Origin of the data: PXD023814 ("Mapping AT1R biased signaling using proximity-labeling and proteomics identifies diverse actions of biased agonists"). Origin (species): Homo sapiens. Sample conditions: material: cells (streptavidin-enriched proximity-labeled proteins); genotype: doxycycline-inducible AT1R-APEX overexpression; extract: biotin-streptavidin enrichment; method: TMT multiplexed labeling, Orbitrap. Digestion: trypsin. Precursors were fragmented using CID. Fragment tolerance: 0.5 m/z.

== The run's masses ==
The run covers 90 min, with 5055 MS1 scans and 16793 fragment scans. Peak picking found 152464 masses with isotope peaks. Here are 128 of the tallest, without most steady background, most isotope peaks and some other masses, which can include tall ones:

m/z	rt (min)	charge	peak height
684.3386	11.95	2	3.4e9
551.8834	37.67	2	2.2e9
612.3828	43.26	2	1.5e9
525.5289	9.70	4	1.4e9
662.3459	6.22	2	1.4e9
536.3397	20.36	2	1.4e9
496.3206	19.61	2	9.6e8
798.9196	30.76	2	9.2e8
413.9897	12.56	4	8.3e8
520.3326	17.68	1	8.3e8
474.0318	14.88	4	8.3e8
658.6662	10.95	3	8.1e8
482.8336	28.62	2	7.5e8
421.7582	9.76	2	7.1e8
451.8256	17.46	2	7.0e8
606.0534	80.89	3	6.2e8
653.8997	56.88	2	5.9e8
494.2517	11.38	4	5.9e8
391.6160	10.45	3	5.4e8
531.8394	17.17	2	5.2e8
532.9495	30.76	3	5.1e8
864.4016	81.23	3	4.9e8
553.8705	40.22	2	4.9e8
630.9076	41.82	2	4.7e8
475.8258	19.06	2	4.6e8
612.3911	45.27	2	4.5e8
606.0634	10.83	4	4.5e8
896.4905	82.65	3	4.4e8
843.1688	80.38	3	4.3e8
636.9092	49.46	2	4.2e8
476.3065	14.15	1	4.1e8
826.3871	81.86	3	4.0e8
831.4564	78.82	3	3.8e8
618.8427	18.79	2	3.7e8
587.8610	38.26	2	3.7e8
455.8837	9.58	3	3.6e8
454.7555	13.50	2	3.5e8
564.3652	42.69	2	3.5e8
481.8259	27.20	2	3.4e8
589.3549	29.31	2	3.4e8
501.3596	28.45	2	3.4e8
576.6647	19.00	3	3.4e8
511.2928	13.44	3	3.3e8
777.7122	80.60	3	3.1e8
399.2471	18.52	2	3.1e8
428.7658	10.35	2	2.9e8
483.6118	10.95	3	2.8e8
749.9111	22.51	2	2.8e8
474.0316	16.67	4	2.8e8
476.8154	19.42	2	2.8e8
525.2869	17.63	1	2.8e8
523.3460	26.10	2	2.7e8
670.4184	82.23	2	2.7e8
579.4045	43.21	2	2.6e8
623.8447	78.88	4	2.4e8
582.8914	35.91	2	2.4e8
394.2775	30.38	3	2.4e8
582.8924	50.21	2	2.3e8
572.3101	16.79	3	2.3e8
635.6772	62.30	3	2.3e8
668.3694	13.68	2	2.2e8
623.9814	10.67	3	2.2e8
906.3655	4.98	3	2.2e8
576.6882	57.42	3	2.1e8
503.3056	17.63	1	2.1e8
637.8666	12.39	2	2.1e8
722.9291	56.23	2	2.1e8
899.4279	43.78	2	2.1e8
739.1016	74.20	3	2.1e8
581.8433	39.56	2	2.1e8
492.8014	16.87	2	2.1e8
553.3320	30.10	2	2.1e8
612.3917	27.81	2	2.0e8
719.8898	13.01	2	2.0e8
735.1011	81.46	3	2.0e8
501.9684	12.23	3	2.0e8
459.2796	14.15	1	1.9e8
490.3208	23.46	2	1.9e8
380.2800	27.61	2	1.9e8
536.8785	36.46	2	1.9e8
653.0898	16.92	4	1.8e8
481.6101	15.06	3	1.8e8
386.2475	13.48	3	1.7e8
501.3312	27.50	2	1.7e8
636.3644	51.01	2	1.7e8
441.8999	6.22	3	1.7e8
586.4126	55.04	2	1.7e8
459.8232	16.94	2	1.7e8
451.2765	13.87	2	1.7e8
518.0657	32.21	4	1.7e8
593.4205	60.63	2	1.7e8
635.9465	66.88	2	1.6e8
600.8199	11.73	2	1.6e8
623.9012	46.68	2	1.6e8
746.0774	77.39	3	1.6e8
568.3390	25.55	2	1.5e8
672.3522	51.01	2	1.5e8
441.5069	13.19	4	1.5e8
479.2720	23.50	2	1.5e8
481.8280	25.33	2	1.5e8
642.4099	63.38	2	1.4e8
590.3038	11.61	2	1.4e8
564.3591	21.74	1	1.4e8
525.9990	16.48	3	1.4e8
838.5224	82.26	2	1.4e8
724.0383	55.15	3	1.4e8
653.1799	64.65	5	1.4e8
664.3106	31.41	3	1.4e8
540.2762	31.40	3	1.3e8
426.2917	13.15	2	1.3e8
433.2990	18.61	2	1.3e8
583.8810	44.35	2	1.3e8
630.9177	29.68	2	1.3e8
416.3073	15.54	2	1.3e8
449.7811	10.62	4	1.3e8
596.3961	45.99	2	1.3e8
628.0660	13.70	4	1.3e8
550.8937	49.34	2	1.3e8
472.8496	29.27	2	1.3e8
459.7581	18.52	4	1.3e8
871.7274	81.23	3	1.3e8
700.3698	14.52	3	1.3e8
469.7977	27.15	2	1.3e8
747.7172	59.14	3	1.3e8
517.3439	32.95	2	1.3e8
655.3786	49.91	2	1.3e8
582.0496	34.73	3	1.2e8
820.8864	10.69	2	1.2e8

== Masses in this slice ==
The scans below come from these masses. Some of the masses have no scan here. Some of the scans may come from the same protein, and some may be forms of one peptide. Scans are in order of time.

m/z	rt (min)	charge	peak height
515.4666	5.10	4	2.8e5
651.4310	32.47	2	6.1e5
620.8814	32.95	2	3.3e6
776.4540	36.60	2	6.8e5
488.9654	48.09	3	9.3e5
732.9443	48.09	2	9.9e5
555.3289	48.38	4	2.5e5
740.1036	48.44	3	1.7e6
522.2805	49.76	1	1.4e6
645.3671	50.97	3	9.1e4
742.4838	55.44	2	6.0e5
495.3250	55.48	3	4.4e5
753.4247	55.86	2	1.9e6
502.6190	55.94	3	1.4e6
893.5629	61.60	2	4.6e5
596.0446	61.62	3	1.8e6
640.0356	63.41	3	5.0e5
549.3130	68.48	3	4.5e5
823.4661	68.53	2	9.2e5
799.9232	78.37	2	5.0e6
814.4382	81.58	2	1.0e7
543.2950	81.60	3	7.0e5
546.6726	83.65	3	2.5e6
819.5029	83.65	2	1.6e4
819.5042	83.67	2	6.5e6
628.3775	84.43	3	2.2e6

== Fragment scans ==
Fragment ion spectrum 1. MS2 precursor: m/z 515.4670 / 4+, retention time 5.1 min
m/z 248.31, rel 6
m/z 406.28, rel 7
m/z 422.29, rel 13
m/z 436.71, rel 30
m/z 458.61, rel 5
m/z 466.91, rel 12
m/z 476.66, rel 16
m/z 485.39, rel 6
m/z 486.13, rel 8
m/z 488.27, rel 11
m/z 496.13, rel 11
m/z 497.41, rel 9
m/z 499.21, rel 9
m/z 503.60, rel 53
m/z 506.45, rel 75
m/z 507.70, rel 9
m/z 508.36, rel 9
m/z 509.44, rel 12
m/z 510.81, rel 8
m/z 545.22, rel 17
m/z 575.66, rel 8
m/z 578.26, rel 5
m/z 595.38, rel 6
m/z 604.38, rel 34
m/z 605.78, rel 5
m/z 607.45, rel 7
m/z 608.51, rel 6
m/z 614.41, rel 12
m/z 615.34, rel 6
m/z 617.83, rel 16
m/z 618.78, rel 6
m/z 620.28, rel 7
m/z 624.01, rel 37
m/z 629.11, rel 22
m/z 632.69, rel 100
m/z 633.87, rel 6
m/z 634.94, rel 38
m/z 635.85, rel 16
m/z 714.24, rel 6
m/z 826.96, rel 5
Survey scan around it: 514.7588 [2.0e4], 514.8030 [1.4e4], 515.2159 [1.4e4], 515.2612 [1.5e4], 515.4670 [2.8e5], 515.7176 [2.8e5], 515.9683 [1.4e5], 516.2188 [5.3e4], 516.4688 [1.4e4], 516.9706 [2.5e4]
Fragment assignments: no ion series assigned
Candidate: unidentified

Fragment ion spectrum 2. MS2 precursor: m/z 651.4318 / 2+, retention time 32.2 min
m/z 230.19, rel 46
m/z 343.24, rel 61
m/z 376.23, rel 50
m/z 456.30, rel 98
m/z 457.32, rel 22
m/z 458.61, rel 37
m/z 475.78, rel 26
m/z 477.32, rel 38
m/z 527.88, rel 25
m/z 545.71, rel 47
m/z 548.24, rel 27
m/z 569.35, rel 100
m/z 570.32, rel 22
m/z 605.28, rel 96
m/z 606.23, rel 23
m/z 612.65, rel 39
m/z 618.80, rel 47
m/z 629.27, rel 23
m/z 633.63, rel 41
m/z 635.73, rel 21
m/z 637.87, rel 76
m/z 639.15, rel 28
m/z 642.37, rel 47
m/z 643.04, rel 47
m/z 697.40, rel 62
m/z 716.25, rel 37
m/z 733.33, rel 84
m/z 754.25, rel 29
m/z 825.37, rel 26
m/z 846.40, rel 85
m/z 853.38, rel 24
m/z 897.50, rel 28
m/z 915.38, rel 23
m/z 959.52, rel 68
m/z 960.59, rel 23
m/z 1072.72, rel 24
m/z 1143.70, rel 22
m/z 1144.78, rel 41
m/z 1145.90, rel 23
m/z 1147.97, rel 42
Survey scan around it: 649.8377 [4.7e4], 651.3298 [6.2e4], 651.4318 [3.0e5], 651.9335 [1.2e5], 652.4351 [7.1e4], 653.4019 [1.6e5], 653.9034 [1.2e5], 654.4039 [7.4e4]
Fragment assignments:
y(1) +K[TMT6plex]: 376.23
y(2) +T: 477.32
y(3) +A: 548.24
y(4) +G: 605.28
y(5) +Q: 733.33
y(6) +I: 846.40
y(7) +L: 959.52
b(1) +[TMT6plex]-L: 343.24
b(2) +L: 456.30
b(3) +I: 569.35
b(4) +Q: 697.40
b(6) +GA: 825.37
precursor-H2O 2+: 642.37
b(2) isotope: 457.32
b(3) isotope: 570.32
y(4) isotope: 606.23
y(7) isotope: 960.59
Candidate: [TMT6plex]-LLIQGATK[TMT6plex]
Match confidence: almost certain, 99%

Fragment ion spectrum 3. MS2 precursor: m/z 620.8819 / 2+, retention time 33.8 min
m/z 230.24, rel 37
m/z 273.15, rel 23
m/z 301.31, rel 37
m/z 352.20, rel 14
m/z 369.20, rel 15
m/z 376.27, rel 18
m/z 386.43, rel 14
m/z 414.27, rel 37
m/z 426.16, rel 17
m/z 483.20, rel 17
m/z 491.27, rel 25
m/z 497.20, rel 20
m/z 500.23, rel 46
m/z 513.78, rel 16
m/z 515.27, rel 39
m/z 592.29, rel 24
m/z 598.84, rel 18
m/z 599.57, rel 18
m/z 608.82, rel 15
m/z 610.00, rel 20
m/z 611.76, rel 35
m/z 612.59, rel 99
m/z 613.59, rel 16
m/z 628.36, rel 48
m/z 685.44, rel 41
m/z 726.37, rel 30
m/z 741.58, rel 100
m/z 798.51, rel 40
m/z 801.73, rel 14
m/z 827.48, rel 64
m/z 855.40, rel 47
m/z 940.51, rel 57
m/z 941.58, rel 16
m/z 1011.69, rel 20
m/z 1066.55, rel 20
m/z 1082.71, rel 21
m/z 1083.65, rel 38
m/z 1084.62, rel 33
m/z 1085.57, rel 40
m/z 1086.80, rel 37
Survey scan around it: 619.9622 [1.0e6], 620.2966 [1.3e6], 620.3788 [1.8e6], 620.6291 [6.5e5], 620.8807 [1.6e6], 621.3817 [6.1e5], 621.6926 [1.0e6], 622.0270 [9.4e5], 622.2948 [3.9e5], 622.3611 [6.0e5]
Fragment assignments:
y(5): 500.23
y(7) +LL: 726.37
y(8) +T: 827.48
y(9) +L: 940.51
b(1) +[TMT6plex]-A: 301.31
b(2) +L: 414.27
b(3) +T: 515.27
b(4) +L: 628.36
b(5) +L: 741.58
b(6) +G: 798.51
b(7) +G: 855.40
b(9) +PN: 1066.55
y(3)-NH3: 369.20
y(4)-NH3: 426.16
y(5)-NH3: 483.20
b(3)-H2O: 497.20
a(1): 273.15
precursor-H2O 2+: 611.76
y(9) isotope: 941.58
Candidate: [TMT6plex]-ALTLLGGPNR
Match confidence: almost certain, 99%

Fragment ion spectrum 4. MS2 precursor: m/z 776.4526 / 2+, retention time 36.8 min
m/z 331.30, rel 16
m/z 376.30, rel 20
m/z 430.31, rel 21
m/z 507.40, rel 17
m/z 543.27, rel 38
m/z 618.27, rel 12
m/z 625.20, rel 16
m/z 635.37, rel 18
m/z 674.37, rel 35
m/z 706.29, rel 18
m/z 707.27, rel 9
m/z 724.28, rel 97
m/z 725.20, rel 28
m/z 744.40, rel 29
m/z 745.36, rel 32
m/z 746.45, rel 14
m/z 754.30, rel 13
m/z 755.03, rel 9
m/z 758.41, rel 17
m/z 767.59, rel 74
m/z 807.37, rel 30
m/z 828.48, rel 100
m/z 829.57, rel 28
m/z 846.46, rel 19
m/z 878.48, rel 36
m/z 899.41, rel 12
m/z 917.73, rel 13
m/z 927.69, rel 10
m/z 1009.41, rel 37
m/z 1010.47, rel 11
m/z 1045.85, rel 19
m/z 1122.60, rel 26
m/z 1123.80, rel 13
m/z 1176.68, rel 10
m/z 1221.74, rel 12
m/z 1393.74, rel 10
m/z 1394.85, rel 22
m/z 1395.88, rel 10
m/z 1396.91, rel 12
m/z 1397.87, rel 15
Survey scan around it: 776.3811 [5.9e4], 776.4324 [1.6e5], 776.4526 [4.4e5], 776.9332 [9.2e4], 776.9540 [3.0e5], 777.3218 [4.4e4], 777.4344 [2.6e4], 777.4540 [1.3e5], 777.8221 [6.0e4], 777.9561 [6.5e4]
Fragment assignments:
y(1) +K[TMT6plex]: 376.30
y(2) +M: 507.40
y(3) +Q: 635.37
y(4) +A: 706.29
y(5) +T: 807.37
y(6) +A: 878.48
y(7) +M: 1009.41
y(8) +L: 1122.60
y(9) +V: 1221.74
b(1) +[TMT6plex]-T: 331.30
b(2) +V: 430.31
b(3) +L: 543.27
b(4) +M: 674.37
b(5) +A: 745.36
b(6) +T: 846.46
b(7) +A: 917.73
b(9) +QM: 1176.68
y(3)-NH3: 618.27
b(6)-H2O: 828.48
b(7)-H2O: 899.41
precursor-H2O 2+: 767.59
y(4) isotope: 707.27
b(5) isotope: 746.45
b(6)-H2O isotope: 829.57
y(7) isotope: 1010.47
Candidate: [TMT6plex]-TVLMATAQMK[TMT6plex]
Match confidence: almost certain, 99%

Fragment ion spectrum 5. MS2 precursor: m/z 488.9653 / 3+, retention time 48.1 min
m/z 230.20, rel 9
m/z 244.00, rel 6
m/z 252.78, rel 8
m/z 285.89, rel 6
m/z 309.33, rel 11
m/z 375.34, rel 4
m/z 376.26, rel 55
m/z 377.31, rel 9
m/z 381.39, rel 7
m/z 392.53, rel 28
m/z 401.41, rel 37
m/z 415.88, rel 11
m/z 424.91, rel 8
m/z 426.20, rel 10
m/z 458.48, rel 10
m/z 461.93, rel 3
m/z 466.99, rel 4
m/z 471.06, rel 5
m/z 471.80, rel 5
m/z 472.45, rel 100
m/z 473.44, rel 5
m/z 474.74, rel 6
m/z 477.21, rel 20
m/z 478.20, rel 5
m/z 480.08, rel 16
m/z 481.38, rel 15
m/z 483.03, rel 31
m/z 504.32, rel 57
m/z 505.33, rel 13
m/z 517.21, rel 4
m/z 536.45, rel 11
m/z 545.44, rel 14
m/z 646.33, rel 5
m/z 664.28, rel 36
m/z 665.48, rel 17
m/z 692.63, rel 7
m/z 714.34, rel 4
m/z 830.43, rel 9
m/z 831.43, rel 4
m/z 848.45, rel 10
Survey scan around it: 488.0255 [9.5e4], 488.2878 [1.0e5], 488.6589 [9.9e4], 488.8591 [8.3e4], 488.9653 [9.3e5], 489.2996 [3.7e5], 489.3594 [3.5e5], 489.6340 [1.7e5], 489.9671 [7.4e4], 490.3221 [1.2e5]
Fragment assignments:
y(1) +K[TMT6plex]: 376.26
y(2) +Q: 504.32
y(2) 2+: 252.78
y(3) 2+ +L: 309.33
y(5) 2+ +PS: 401.41
y(6) 2+ +F: 474.74
b(3) +[TMT6plex]-LSS: 517.21
b(4) +F: 664.28
b(5) 2+ +P: 381.39
b(6) +S: 848.45
b(6) 2+: 424.91
b(7) 2+ +L: 481.38
b(8) 2+ +Q: 545.44
b(4)-H2O: 646.33
b(6)-H2O: 830.43
b(6)-H2O 2+: 415.88
b(7)-H2O 2+: 472.45
b(8)-H2O 2+: 536.45
precursor-H2O 3+: 483.03
y(1) isotope: 377.31
y(2) isotope: 505.33
b(6)-H2O isotope: 831.43
Candidate: [TMT6plex]-LSSFPSLQK[TMT6plex]
Match confidence: almost certain, 99%

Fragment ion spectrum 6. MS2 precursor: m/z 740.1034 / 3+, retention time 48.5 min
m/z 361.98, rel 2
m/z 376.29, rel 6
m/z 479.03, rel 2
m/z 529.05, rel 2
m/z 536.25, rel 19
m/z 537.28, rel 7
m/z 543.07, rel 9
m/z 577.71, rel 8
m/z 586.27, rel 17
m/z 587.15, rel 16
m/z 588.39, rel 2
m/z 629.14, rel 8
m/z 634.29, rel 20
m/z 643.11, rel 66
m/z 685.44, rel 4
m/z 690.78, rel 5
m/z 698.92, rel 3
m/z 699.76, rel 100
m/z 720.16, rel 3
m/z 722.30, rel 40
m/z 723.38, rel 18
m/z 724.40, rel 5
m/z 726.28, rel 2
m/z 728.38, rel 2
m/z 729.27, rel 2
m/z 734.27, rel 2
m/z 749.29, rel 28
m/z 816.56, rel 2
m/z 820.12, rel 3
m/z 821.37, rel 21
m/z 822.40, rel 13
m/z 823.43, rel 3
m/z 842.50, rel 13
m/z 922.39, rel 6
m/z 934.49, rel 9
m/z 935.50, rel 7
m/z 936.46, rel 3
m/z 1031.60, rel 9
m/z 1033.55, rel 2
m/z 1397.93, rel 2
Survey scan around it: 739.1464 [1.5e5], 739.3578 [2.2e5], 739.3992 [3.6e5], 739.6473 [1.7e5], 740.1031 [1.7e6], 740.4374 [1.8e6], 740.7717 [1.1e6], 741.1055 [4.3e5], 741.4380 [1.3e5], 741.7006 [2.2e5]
Fragment assignments:
y(1) +K[TMT6plex]: 376.29
y(2) +C[Carbamidomethyl]: 536.25
y(3) +W: 722.30
y(4) +V: 821.37
y(5) +L: 934.49
b(5) 2+: 479.03
b(6) 2+ +Q: 543.07
b(7) 2+ +S: 586.27
b(8) 2+ +L: 643.11
b(9) +L: 1397.93
b(9) 2+: 699.76
b(10) 2+ +V: 749.29
b(11) 2+ +W: 842.50
b(8)-NH3 2+ or b(8)-H2O 2+: 634.29
precursor-H2O 3+: 734.27
y(2) isotope: 537.28
y(3) isotope: 723.38
y(4) isotope: 822.40
y(5) isotope: 935.50
Candidate: [TMT6plex]-K[TMT6plex]PNASQSLLVWC[Carbamidomethyl]K[TMT6plex]
Match confidence: almost certain, 99%

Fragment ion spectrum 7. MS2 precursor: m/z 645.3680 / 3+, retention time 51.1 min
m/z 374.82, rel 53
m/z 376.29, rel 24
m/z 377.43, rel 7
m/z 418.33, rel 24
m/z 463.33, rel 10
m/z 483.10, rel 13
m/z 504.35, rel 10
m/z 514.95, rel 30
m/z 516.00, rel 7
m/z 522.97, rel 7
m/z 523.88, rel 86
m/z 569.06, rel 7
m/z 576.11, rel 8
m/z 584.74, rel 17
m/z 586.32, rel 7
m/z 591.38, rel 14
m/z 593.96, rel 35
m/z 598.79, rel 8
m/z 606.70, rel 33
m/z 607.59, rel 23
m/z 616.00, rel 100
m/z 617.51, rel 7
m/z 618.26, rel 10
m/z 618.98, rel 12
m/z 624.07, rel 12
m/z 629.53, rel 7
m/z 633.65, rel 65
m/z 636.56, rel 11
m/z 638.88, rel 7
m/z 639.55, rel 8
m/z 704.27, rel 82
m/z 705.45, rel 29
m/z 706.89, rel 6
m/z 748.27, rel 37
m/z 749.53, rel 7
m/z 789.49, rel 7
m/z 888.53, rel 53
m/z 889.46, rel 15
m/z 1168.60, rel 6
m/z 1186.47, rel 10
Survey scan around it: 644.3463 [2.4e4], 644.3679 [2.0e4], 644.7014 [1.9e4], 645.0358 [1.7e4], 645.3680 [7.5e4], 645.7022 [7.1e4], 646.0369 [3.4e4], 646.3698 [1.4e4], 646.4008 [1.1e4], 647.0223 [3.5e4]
Fragment assignments:
y(1) +K[TMT6plex]: 376.29
y(2) +Q: 504.35
y(4) +PF: 748.27
y(4) 2+: 374.82
y(5) 2+ +S: 418.33
y(7) 2+ +PN: 523.88
y(9) 2+ +PS: 616.00
b(3) +[TMT6plex]-M[Oxidation]TL: 591.38
b(6) +IPS: 888.53
b(9) 2+ +PNS: 593.96
y(7)-H2O 2+: 514.95
b(9)-H2O: 1168.60
b(9)-H2O 2+: 584.74
b(10)-H2O 2+: 633.65
b(11)-H2O 2+: 706.89
precursor-H2O 3+: 639.55
y(1) isotope: 377.43
b(6) isotope: 889.46
Candidate: [TMT6plex]-M[Oxidation]TLIPSPNSPFQK[TMT6plex]
Match confidence: almost certain, 99%

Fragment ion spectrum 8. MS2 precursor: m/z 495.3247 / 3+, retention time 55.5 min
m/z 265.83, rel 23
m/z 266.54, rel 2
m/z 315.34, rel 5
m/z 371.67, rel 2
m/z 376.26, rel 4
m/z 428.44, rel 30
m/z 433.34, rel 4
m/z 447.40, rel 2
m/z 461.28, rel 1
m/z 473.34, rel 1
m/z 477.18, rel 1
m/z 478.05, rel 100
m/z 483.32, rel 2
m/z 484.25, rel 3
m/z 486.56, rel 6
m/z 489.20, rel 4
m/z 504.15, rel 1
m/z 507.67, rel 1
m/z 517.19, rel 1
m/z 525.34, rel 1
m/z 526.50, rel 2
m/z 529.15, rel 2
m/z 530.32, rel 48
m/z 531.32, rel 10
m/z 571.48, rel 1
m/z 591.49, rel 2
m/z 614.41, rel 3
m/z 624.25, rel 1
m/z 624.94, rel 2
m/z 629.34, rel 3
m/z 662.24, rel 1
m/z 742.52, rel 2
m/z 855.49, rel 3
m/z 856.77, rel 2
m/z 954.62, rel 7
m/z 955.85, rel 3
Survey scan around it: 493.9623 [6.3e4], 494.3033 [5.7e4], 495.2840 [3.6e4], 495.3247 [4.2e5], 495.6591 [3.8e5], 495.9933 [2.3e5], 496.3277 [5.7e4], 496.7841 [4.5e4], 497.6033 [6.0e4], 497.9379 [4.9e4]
Fragment assignments:
y(1) +K[TMT6plex]: 376.26
y(2) +G: 433.34
y(3) +P: 530.32
y(3) 2+: 265.83
b(8): 954.62
b(8) 2+: 478.05
y(6) 2+ or b(7) 2+: 428.44
y(3) isotope: 531.32
Candidate: [TMT6plex]-AAGISLIVPGK[TMT6plex]
Match confidence: almost certain, 99%

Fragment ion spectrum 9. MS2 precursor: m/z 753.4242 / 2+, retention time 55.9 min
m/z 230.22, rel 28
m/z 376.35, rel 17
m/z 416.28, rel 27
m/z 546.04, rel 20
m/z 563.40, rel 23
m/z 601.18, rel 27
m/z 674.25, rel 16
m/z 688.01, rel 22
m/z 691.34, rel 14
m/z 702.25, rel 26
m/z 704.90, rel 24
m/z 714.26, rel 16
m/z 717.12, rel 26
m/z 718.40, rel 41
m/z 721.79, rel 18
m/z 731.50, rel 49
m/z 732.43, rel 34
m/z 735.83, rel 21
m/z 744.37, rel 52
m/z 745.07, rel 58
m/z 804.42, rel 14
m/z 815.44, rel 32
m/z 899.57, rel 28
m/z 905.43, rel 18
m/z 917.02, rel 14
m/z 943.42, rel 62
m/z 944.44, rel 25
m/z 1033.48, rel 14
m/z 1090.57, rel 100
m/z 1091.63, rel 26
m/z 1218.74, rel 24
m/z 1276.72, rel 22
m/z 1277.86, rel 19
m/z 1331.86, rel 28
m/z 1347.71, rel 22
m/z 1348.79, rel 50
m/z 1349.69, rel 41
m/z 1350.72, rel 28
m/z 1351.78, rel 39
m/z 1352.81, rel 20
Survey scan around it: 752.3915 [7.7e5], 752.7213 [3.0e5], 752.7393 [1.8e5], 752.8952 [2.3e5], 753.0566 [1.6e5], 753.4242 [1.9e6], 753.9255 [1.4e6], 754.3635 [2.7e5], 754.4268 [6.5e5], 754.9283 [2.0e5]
Fragment assignments:
y(4): 563.40
y(5) +Q: 691.34
y(6) +L: 804.42
y(7) +T: 905.43
y(8) +Q: 1033.48
y(9) +G: 1090.57
y(9) 2+: 546.04
b(3) +[TMT6plex]-WGQ: 601.18
b(4) +T: 702.25
b(5) +L: 815.44
b(6) +Q: 943.42
b(8) +FQ: 1218.74
b(9) +L: 1331.86
y(3) or b(1): 416.28
a(4) or y(5)-NH3: 674.25
precursor-H2O 2+: 744.37
b(6) isotope: 944.44
y(9) isotope: 1091.63
Candidate: [TMT6plex]-WGQTLQFQLR
Match confidence: almost certain, 99%

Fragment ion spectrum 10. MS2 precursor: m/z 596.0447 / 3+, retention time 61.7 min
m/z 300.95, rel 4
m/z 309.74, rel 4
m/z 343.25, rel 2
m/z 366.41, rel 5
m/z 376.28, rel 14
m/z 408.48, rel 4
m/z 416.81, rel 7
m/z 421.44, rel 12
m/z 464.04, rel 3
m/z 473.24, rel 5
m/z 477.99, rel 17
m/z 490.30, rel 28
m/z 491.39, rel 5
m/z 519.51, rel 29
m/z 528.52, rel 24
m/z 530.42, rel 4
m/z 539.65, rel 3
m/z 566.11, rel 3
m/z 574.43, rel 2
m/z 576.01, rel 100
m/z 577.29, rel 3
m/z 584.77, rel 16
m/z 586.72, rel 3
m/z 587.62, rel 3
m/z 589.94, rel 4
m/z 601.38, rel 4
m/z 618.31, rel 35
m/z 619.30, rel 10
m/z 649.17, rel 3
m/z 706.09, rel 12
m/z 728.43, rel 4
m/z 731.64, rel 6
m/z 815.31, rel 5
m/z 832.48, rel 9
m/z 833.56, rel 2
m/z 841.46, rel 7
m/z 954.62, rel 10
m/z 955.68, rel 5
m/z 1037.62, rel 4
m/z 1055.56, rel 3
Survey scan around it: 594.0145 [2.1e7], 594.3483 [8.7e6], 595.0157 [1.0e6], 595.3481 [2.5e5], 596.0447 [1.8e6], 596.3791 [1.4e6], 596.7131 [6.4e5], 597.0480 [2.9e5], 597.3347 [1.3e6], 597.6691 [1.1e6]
Fragment assignments:
y(1) +K[TMT6plex]: 376.28
y(2) +N: 490.30
y(3) +Q: 618.31
y(3) 2+: 309.74
y(4) 2+ +I: 366.41
y(5) +T: 832.48
y(5) 2+: 416.81
b(1) +[TMT6plex]-L: 343.25
b(5): 728.43
b(6) +L: 841.46
b(6) 2+: 421.44
b(7) +I: 954.62
b(7) 2+: 477.99
b(8) +T: 1055.56
b(8) 2+: 528.52
b(9) 2+ +I: 584.77
b(11) 2+ +QN: 706.09
y(3)-NH3: 601.38
b(8)-H2O: 1037.62
b(8)-H2O 2+: 519.51
b(9)-H2O 2+: 576.01
y(2) isotope: 491.39
y(3) isotope: 619.30
y(5) isotope: 833.56
b(7) isotope: 955.68
Candidate: [TMT6plex]-LVTANLITIQNK[TMT6plex]
Match confidence: almost certain, 99%

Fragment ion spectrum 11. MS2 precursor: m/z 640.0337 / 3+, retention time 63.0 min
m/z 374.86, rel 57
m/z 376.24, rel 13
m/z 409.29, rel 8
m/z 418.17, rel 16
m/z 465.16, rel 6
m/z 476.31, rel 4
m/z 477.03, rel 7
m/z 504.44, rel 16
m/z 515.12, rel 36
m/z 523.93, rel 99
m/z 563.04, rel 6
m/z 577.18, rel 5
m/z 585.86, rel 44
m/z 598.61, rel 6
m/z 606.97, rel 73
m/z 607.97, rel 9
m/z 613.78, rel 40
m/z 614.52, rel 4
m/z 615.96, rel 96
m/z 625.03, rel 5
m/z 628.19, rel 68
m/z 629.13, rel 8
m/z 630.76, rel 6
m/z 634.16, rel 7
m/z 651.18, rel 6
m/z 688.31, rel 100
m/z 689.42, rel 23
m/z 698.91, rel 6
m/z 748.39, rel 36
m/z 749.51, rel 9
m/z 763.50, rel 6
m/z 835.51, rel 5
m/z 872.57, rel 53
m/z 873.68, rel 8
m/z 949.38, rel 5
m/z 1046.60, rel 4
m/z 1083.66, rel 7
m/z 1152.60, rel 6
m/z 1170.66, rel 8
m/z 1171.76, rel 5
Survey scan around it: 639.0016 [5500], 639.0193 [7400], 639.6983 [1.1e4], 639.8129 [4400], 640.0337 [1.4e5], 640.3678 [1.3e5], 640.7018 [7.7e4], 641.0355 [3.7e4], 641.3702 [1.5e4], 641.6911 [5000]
Relative to scan 7, the neutral mass is about 16.00 Da lighter. Recurring here: that scan's y(1), y(2), y(4), y(4) 2+, y(5) 2+, y(7) 2+ and y(9) 2+. Shifted by that mass, divided by the ion's charge: scan 7's b(6) to 872.57, b(9) 2+ to 585.86.
Fragment assignments:
y(1) +K[TMT6plex]: 376.24
y(2) +Q: 504.44
y(4) +PF: 748.39
y(4) 2+: 374.86
y(5) +S: 835.51
y(5) 2+: 418.17
y(6) +N: 949.38
y(7) +P: 1046.60
y(7) 2+: 523.93
y(9) 2+ +PS: 615.96
b(4): 688.31
b(6) +PS: 872.57
b(8) +PN: 1083.66
b(9) +S: 1170.66
b(9) 2+: 585.86
b(7)-H2O 2+: 476.31
b(9)-H2O: 1152.60
b(11)-H2O 2+: 698.91
b(4) isotope: 689.42
y(4) isotope: 749.51
b(6) isotope: 873.68
b(9) isotope: 1171.76
Candidate: [TMT6plex]-MTLIPSPNSPFQK[TMT6plex]
Match confidence: almost certain, 99%

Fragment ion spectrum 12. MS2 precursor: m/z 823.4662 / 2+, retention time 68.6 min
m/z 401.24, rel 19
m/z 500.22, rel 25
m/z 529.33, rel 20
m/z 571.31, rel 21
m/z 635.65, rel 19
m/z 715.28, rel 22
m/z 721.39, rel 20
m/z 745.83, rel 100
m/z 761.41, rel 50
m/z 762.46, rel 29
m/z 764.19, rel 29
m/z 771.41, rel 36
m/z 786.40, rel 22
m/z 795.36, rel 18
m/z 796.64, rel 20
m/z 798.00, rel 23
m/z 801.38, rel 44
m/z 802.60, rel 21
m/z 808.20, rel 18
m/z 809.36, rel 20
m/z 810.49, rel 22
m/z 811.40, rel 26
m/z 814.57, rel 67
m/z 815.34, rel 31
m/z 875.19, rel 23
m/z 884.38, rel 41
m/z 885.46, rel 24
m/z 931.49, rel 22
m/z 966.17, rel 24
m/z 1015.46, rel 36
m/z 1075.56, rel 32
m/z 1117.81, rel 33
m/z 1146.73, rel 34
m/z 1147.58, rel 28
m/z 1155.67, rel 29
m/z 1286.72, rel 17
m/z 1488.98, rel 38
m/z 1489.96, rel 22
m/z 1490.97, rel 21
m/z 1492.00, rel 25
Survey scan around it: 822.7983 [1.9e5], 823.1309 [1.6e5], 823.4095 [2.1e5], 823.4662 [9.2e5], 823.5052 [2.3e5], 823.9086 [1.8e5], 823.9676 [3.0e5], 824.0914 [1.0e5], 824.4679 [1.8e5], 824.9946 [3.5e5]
Fragment assignments:
y(8): 875.19
y(10) +SL: 1075.56
y(11) +A: 1146.73
b(2) +[TMT6plex]-GN: 401.24
b(3) +V: 500.22
b(4) +A: 571.31
b(6) +SL: 771.41
b(7) +I: 884.38
b(8) +M: 1015.46
b(11) +TGL: 1286.72
y(10)-H2O 2+: 529.33
b(10)-H2O: 1155.67
precursor-H2O 2+: 814.57
b(7) isotope: 885.46
y(11) isotope: 1147.58
Candidate: [TMT6plex]-GNVASLIMTGLQGR
Match confidence: almost certain, 99%

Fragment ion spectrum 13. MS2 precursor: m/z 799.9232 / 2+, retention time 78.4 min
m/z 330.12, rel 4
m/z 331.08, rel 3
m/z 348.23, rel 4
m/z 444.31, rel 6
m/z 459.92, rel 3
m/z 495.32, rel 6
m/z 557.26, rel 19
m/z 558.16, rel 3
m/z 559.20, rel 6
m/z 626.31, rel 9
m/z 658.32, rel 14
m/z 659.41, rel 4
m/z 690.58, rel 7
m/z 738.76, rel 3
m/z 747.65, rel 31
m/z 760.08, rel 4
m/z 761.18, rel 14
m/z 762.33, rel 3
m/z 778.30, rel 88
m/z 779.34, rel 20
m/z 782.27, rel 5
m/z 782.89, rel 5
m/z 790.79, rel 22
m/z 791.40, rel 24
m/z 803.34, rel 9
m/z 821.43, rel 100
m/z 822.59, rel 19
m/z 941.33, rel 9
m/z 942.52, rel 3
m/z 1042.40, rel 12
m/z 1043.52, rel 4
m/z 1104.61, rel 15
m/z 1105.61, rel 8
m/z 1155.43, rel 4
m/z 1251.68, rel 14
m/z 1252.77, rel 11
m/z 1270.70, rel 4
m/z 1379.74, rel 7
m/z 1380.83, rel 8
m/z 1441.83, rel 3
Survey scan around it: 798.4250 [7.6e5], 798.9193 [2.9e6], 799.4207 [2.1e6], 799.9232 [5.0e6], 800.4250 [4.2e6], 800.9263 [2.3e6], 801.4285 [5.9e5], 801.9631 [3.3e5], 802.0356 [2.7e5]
Fragment assignments:
y(3) +QNS: 348.23
y(4) +F: 495.32
y(6) +PW: 778.30
y(7) +Y: 941.33
y(8) +T: 1042.40
y(9) +I: 1155.43
b(2) +[TMT6plex]-TI: 444.31
b(3) +I: 557.26
b(4) +T: 658.32
b(5) +Y: 821.43
b(7) +PW: 1104.61
b(8) +F: 1251.68
b(9) +Q: 1379.74
y(3)-H2O: 330.12
y(6)-NH3: 761.18
b(5)-H2O: 803.34
precursor-H2O 2+: 790.79
b(3) isotope: 558.16
b(4) isotope: 659.41
y(6)-NH3 isotope: 762.33
y(6) isotope: 779.34
b(5) isotope: 822.59
y(7) isotope: 942.52
y(8) isotope: 1043.52
b(7) isotope: 1105.61
b(8) isotope: 1252.77
Candidate: [TMT6plex]-TIITYPWFQNS
Match confidence: almost certain, 99%

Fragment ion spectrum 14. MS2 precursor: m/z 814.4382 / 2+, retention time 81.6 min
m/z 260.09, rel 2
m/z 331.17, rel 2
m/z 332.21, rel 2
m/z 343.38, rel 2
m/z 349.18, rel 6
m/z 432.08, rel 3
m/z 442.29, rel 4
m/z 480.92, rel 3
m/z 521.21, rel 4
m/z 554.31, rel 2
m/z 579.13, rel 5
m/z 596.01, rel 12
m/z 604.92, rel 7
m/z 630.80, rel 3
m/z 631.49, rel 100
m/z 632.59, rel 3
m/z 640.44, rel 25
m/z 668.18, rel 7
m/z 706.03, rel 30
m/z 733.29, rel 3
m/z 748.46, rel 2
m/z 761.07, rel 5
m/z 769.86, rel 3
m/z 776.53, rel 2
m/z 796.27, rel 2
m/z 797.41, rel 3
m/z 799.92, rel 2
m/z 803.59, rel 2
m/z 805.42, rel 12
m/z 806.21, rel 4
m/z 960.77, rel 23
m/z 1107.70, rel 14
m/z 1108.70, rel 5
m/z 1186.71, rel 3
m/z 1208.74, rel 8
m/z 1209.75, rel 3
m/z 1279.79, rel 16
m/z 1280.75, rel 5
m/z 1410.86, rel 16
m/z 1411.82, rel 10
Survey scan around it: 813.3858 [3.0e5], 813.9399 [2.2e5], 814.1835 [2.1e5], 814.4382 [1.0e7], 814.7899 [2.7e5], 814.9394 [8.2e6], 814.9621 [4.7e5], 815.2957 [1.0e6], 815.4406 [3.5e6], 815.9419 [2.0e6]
Fragment assignments:
y(3) +MQA: 349.18
y(5) +TA: 521.21
y(6) +F: 668.18
y(10): 1186.71
b(1) +[TMT6plex]-L: 343.38
b(2) +V: 442.29
b(4) +YQ: 733.29
b(6) +NI: 960.77
b(7) +F: 1107.70
b(8) +T: 1208.74
b(9) +A: 1279.79
b(10) +M: 1410.86
y(3)-H2O: 331.17
y(3)-NH3: 332.21
precursor-H2O 2+: 805.42
b(7) isotope: 1108.70
b(8) isotope: 1209.75
b(9) isotope: 1280.75
b(10) isotope: 1411.82
Candidate: [TMT6plex]-LVYQNIFTAMQA
Match confidence: almost certain, 99%

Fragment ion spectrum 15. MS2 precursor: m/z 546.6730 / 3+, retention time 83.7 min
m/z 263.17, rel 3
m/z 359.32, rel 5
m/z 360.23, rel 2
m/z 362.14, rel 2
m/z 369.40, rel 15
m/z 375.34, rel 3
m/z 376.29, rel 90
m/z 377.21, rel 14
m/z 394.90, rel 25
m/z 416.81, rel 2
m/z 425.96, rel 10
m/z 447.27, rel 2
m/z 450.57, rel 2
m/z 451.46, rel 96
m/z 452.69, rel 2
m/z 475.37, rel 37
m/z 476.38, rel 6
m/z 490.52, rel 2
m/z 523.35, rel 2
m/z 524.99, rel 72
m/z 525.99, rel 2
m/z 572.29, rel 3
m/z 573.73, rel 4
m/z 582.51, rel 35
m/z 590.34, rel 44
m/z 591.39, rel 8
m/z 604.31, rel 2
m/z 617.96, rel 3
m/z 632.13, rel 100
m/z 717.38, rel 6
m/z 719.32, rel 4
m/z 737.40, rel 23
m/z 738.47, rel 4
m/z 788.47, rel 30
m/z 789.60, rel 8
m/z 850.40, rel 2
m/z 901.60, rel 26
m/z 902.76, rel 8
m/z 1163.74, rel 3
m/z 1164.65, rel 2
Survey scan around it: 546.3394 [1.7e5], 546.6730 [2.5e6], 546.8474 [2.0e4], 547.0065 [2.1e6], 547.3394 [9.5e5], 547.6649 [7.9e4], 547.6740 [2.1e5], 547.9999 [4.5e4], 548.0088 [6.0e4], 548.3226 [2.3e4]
Fragment assignments:
y(1) +K[TMT6plex]: 376.29
y(2) +V: 475.37
y(3) +D: 590.34
y(4) +F: 737.40
y(4) 2+: 369.40
y(5) +L: 850.40
y(5) 2+: 425.96
b(3) +[TMT6plex]-FIN: 604.31
b(4) +L: 717.38
b(5) +A: 788.47
b(5) 2+: 394.90
b(6) +L: 901.60
b(6) 2+: 451.46
b(7) 2+ +F: 524.99
b(8) +D: 1163.74
b(8) 2+: 582.51
b(9) 2+ +V: 632.13
y(3)-H2O: 572.29
y(4)-H2O: 719.32
y(2) isotope: 476.38
y(3) isotope: 591.39
y(4) isotope: 738.47
b(5) isotope: 789.60
b(6) isotope: 902.76
b(8) isotope: 1164.65
Candidate: [TMT6plex]-FINLALFDVK[TMT6plex]
Match confidence: almost certain, 99%

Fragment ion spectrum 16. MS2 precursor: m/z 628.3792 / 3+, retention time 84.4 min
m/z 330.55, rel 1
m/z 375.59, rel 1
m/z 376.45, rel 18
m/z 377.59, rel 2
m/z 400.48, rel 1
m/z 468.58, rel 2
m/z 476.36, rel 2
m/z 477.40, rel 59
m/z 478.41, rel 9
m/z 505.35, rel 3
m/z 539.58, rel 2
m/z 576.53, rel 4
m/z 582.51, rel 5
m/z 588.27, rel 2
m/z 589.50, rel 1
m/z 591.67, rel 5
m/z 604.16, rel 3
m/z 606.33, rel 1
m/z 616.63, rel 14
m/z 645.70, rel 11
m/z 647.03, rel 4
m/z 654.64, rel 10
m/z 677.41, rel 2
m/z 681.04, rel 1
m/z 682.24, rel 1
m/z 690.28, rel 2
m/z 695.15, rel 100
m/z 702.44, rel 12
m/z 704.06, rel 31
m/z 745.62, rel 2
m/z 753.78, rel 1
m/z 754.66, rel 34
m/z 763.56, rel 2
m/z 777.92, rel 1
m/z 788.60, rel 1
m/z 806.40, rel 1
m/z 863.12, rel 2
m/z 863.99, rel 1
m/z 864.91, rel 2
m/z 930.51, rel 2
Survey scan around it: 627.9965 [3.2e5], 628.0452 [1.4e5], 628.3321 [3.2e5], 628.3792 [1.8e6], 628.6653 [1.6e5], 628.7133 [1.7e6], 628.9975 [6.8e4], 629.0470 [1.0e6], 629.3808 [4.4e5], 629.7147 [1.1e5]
Fragment assignments:
y(1) +K[TMT6plex]: 376.45
y(2) +T: 477.40
y(3) +V: 576.53
y(4) +T: 677.41
y(8) 2+: 591.67
b(2) +[TMT6plex]-FV: 476.36
b(4) +LI: 702.44
b(6) +PM: 930.51
b(7) 2+ +F: 539.58
b(8) 2+ +E: 604.16
b(9) 2+ +T: 654.64
b(10) 2+ +V: 704.06
b(11) 2+ +T: 754.66
y(8)-H2O 2+: 582.51
b(9)-H2O 2+: 645.70
b(10)-H2O 2+: 695.15
y(1) isotope: 377.59
y(2) isotope: 478.41
Candidate: [TMT6plex]-FVLIPMFETVTK[TMT6plex]
Match confidence: highly likely, 90%

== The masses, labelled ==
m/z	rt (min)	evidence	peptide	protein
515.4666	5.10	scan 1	unlabelled	-
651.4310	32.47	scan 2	[TMT6plex]-LLIQGATK[TMT6plex]	PALLD
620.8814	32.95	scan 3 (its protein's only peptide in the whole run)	[TMT6plex]-ALTLLGGPNR	EDC3 (rests on one peptide)
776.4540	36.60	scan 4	[TMT6plex]-TVLMATAQMK[TMT6plex]	DOCK11 (or a close relative)
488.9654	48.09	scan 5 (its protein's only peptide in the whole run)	[TMT6plex]-LSSFPSLQK[TMT6plex]	MAST4 (rests on one peptide)
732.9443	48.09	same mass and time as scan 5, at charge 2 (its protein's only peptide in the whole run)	[TMT6plex]-LSSFPSLQK[TMT6plex]	MAST4 (rests on one peptide)
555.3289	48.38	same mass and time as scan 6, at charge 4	[TMT6plex]-K[TMT6plex]PNASQSLLVWC[Carbamidomethyl]K[TMT6plex]	EHBP1
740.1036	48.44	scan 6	[TMT6plex]-K[TMT6plex]PNASQSLLVWC[Carbamidomethyl]K[TMT6plex]	EHBP1
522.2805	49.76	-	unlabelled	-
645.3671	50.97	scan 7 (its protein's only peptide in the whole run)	[TMT6plex]-M[Oxidation]TLIPSPNSPFQK[TMT6plex]	TTC28 (rests on one peptide)
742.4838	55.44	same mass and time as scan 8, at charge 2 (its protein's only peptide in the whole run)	[TMT6plex]-AAGISLIVPGK[TMT6plex]	RAP1GAP (rests on one peptide)
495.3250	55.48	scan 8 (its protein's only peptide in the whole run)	[TMT6plex]-AAGISLIVPGK[TMT6plex]	RAP1GAP (rests on one peptide)
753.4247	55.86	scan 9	[TMT6plex]-WGQTLQFQLR	PLCD3
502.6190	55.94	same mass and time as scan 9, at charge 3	[TMT6plex]-WGQTLQFQLR	PLCD3
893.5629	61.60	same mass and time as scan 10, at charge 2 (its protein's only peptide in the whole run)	[TMT6plex]-LVTANLITIQNK[TMT6plex]	AS3MT (rests on one peptide)
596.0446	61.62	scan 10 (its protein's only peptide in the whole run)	[TMT6plex]-LVTANLITIQNK[TMT6plex]	AS3MT (rests on one peptide)
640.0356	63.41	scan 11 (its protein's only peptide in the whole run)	[TMT6plex]-MTLIPSPNSPFQK[TMT6plex]	TTC28 (rests on one peptide)
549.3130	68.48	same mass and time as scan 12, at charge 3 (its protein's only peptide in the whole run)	[TMT6plex]-GNVASLIMTGLQGR	PLXNA2 (rests on one peptide)
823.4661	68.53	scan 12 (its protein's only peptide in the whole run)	[TMT6plex]-GNVASLIMTGLQGR	PLXNA2 (rests on one peptide)
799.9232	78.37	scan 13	[TMT6plex]-TIITYPWFQNS	GNA11 (or a close relative)
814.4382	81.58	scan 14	[TMT6plex]-LVYQNIFTAMQA	GNA11 (or a close relative)
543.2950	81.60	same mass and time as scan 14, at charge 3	[TMT6plex]-LVYQNIFTAMQA	GNA11 (or a close relative)
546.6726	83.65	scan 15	[TMT6plex]-FINLALFDVK[TMT6plex]	DOCK11
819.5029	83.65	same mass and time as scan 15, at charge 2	[TMT6plex]-FINLALFDVK[TMT6plex]	DOCK11
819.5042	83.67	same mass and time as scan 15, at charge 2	[TMT6plex]-FINLALFDVK[TMT6plex]	DOCK11
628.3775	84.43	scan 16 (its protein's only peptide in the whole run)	[TMT6plex]-FVLIPMFETVTK[TMT6plex]	PDE9A (rests on one peptide)

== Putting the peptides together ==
- Scans 4 and 15: 2 peptides of Dedicator of cytokinesis protein 11 (DOCK11, Q5JSL3). These scans cover residues 397-406 and 1582-1591 of its 2073 residues. 1 of the peptides could also come from a close relative.
- Scans 13 and 14: 2 peptides of Guanine nucleotide-binding protein subunit alpha-11 (GNA11, P29992). These scans cover residues 78-89 and 257-267 of its 359 residues. Each could also come from a close relative.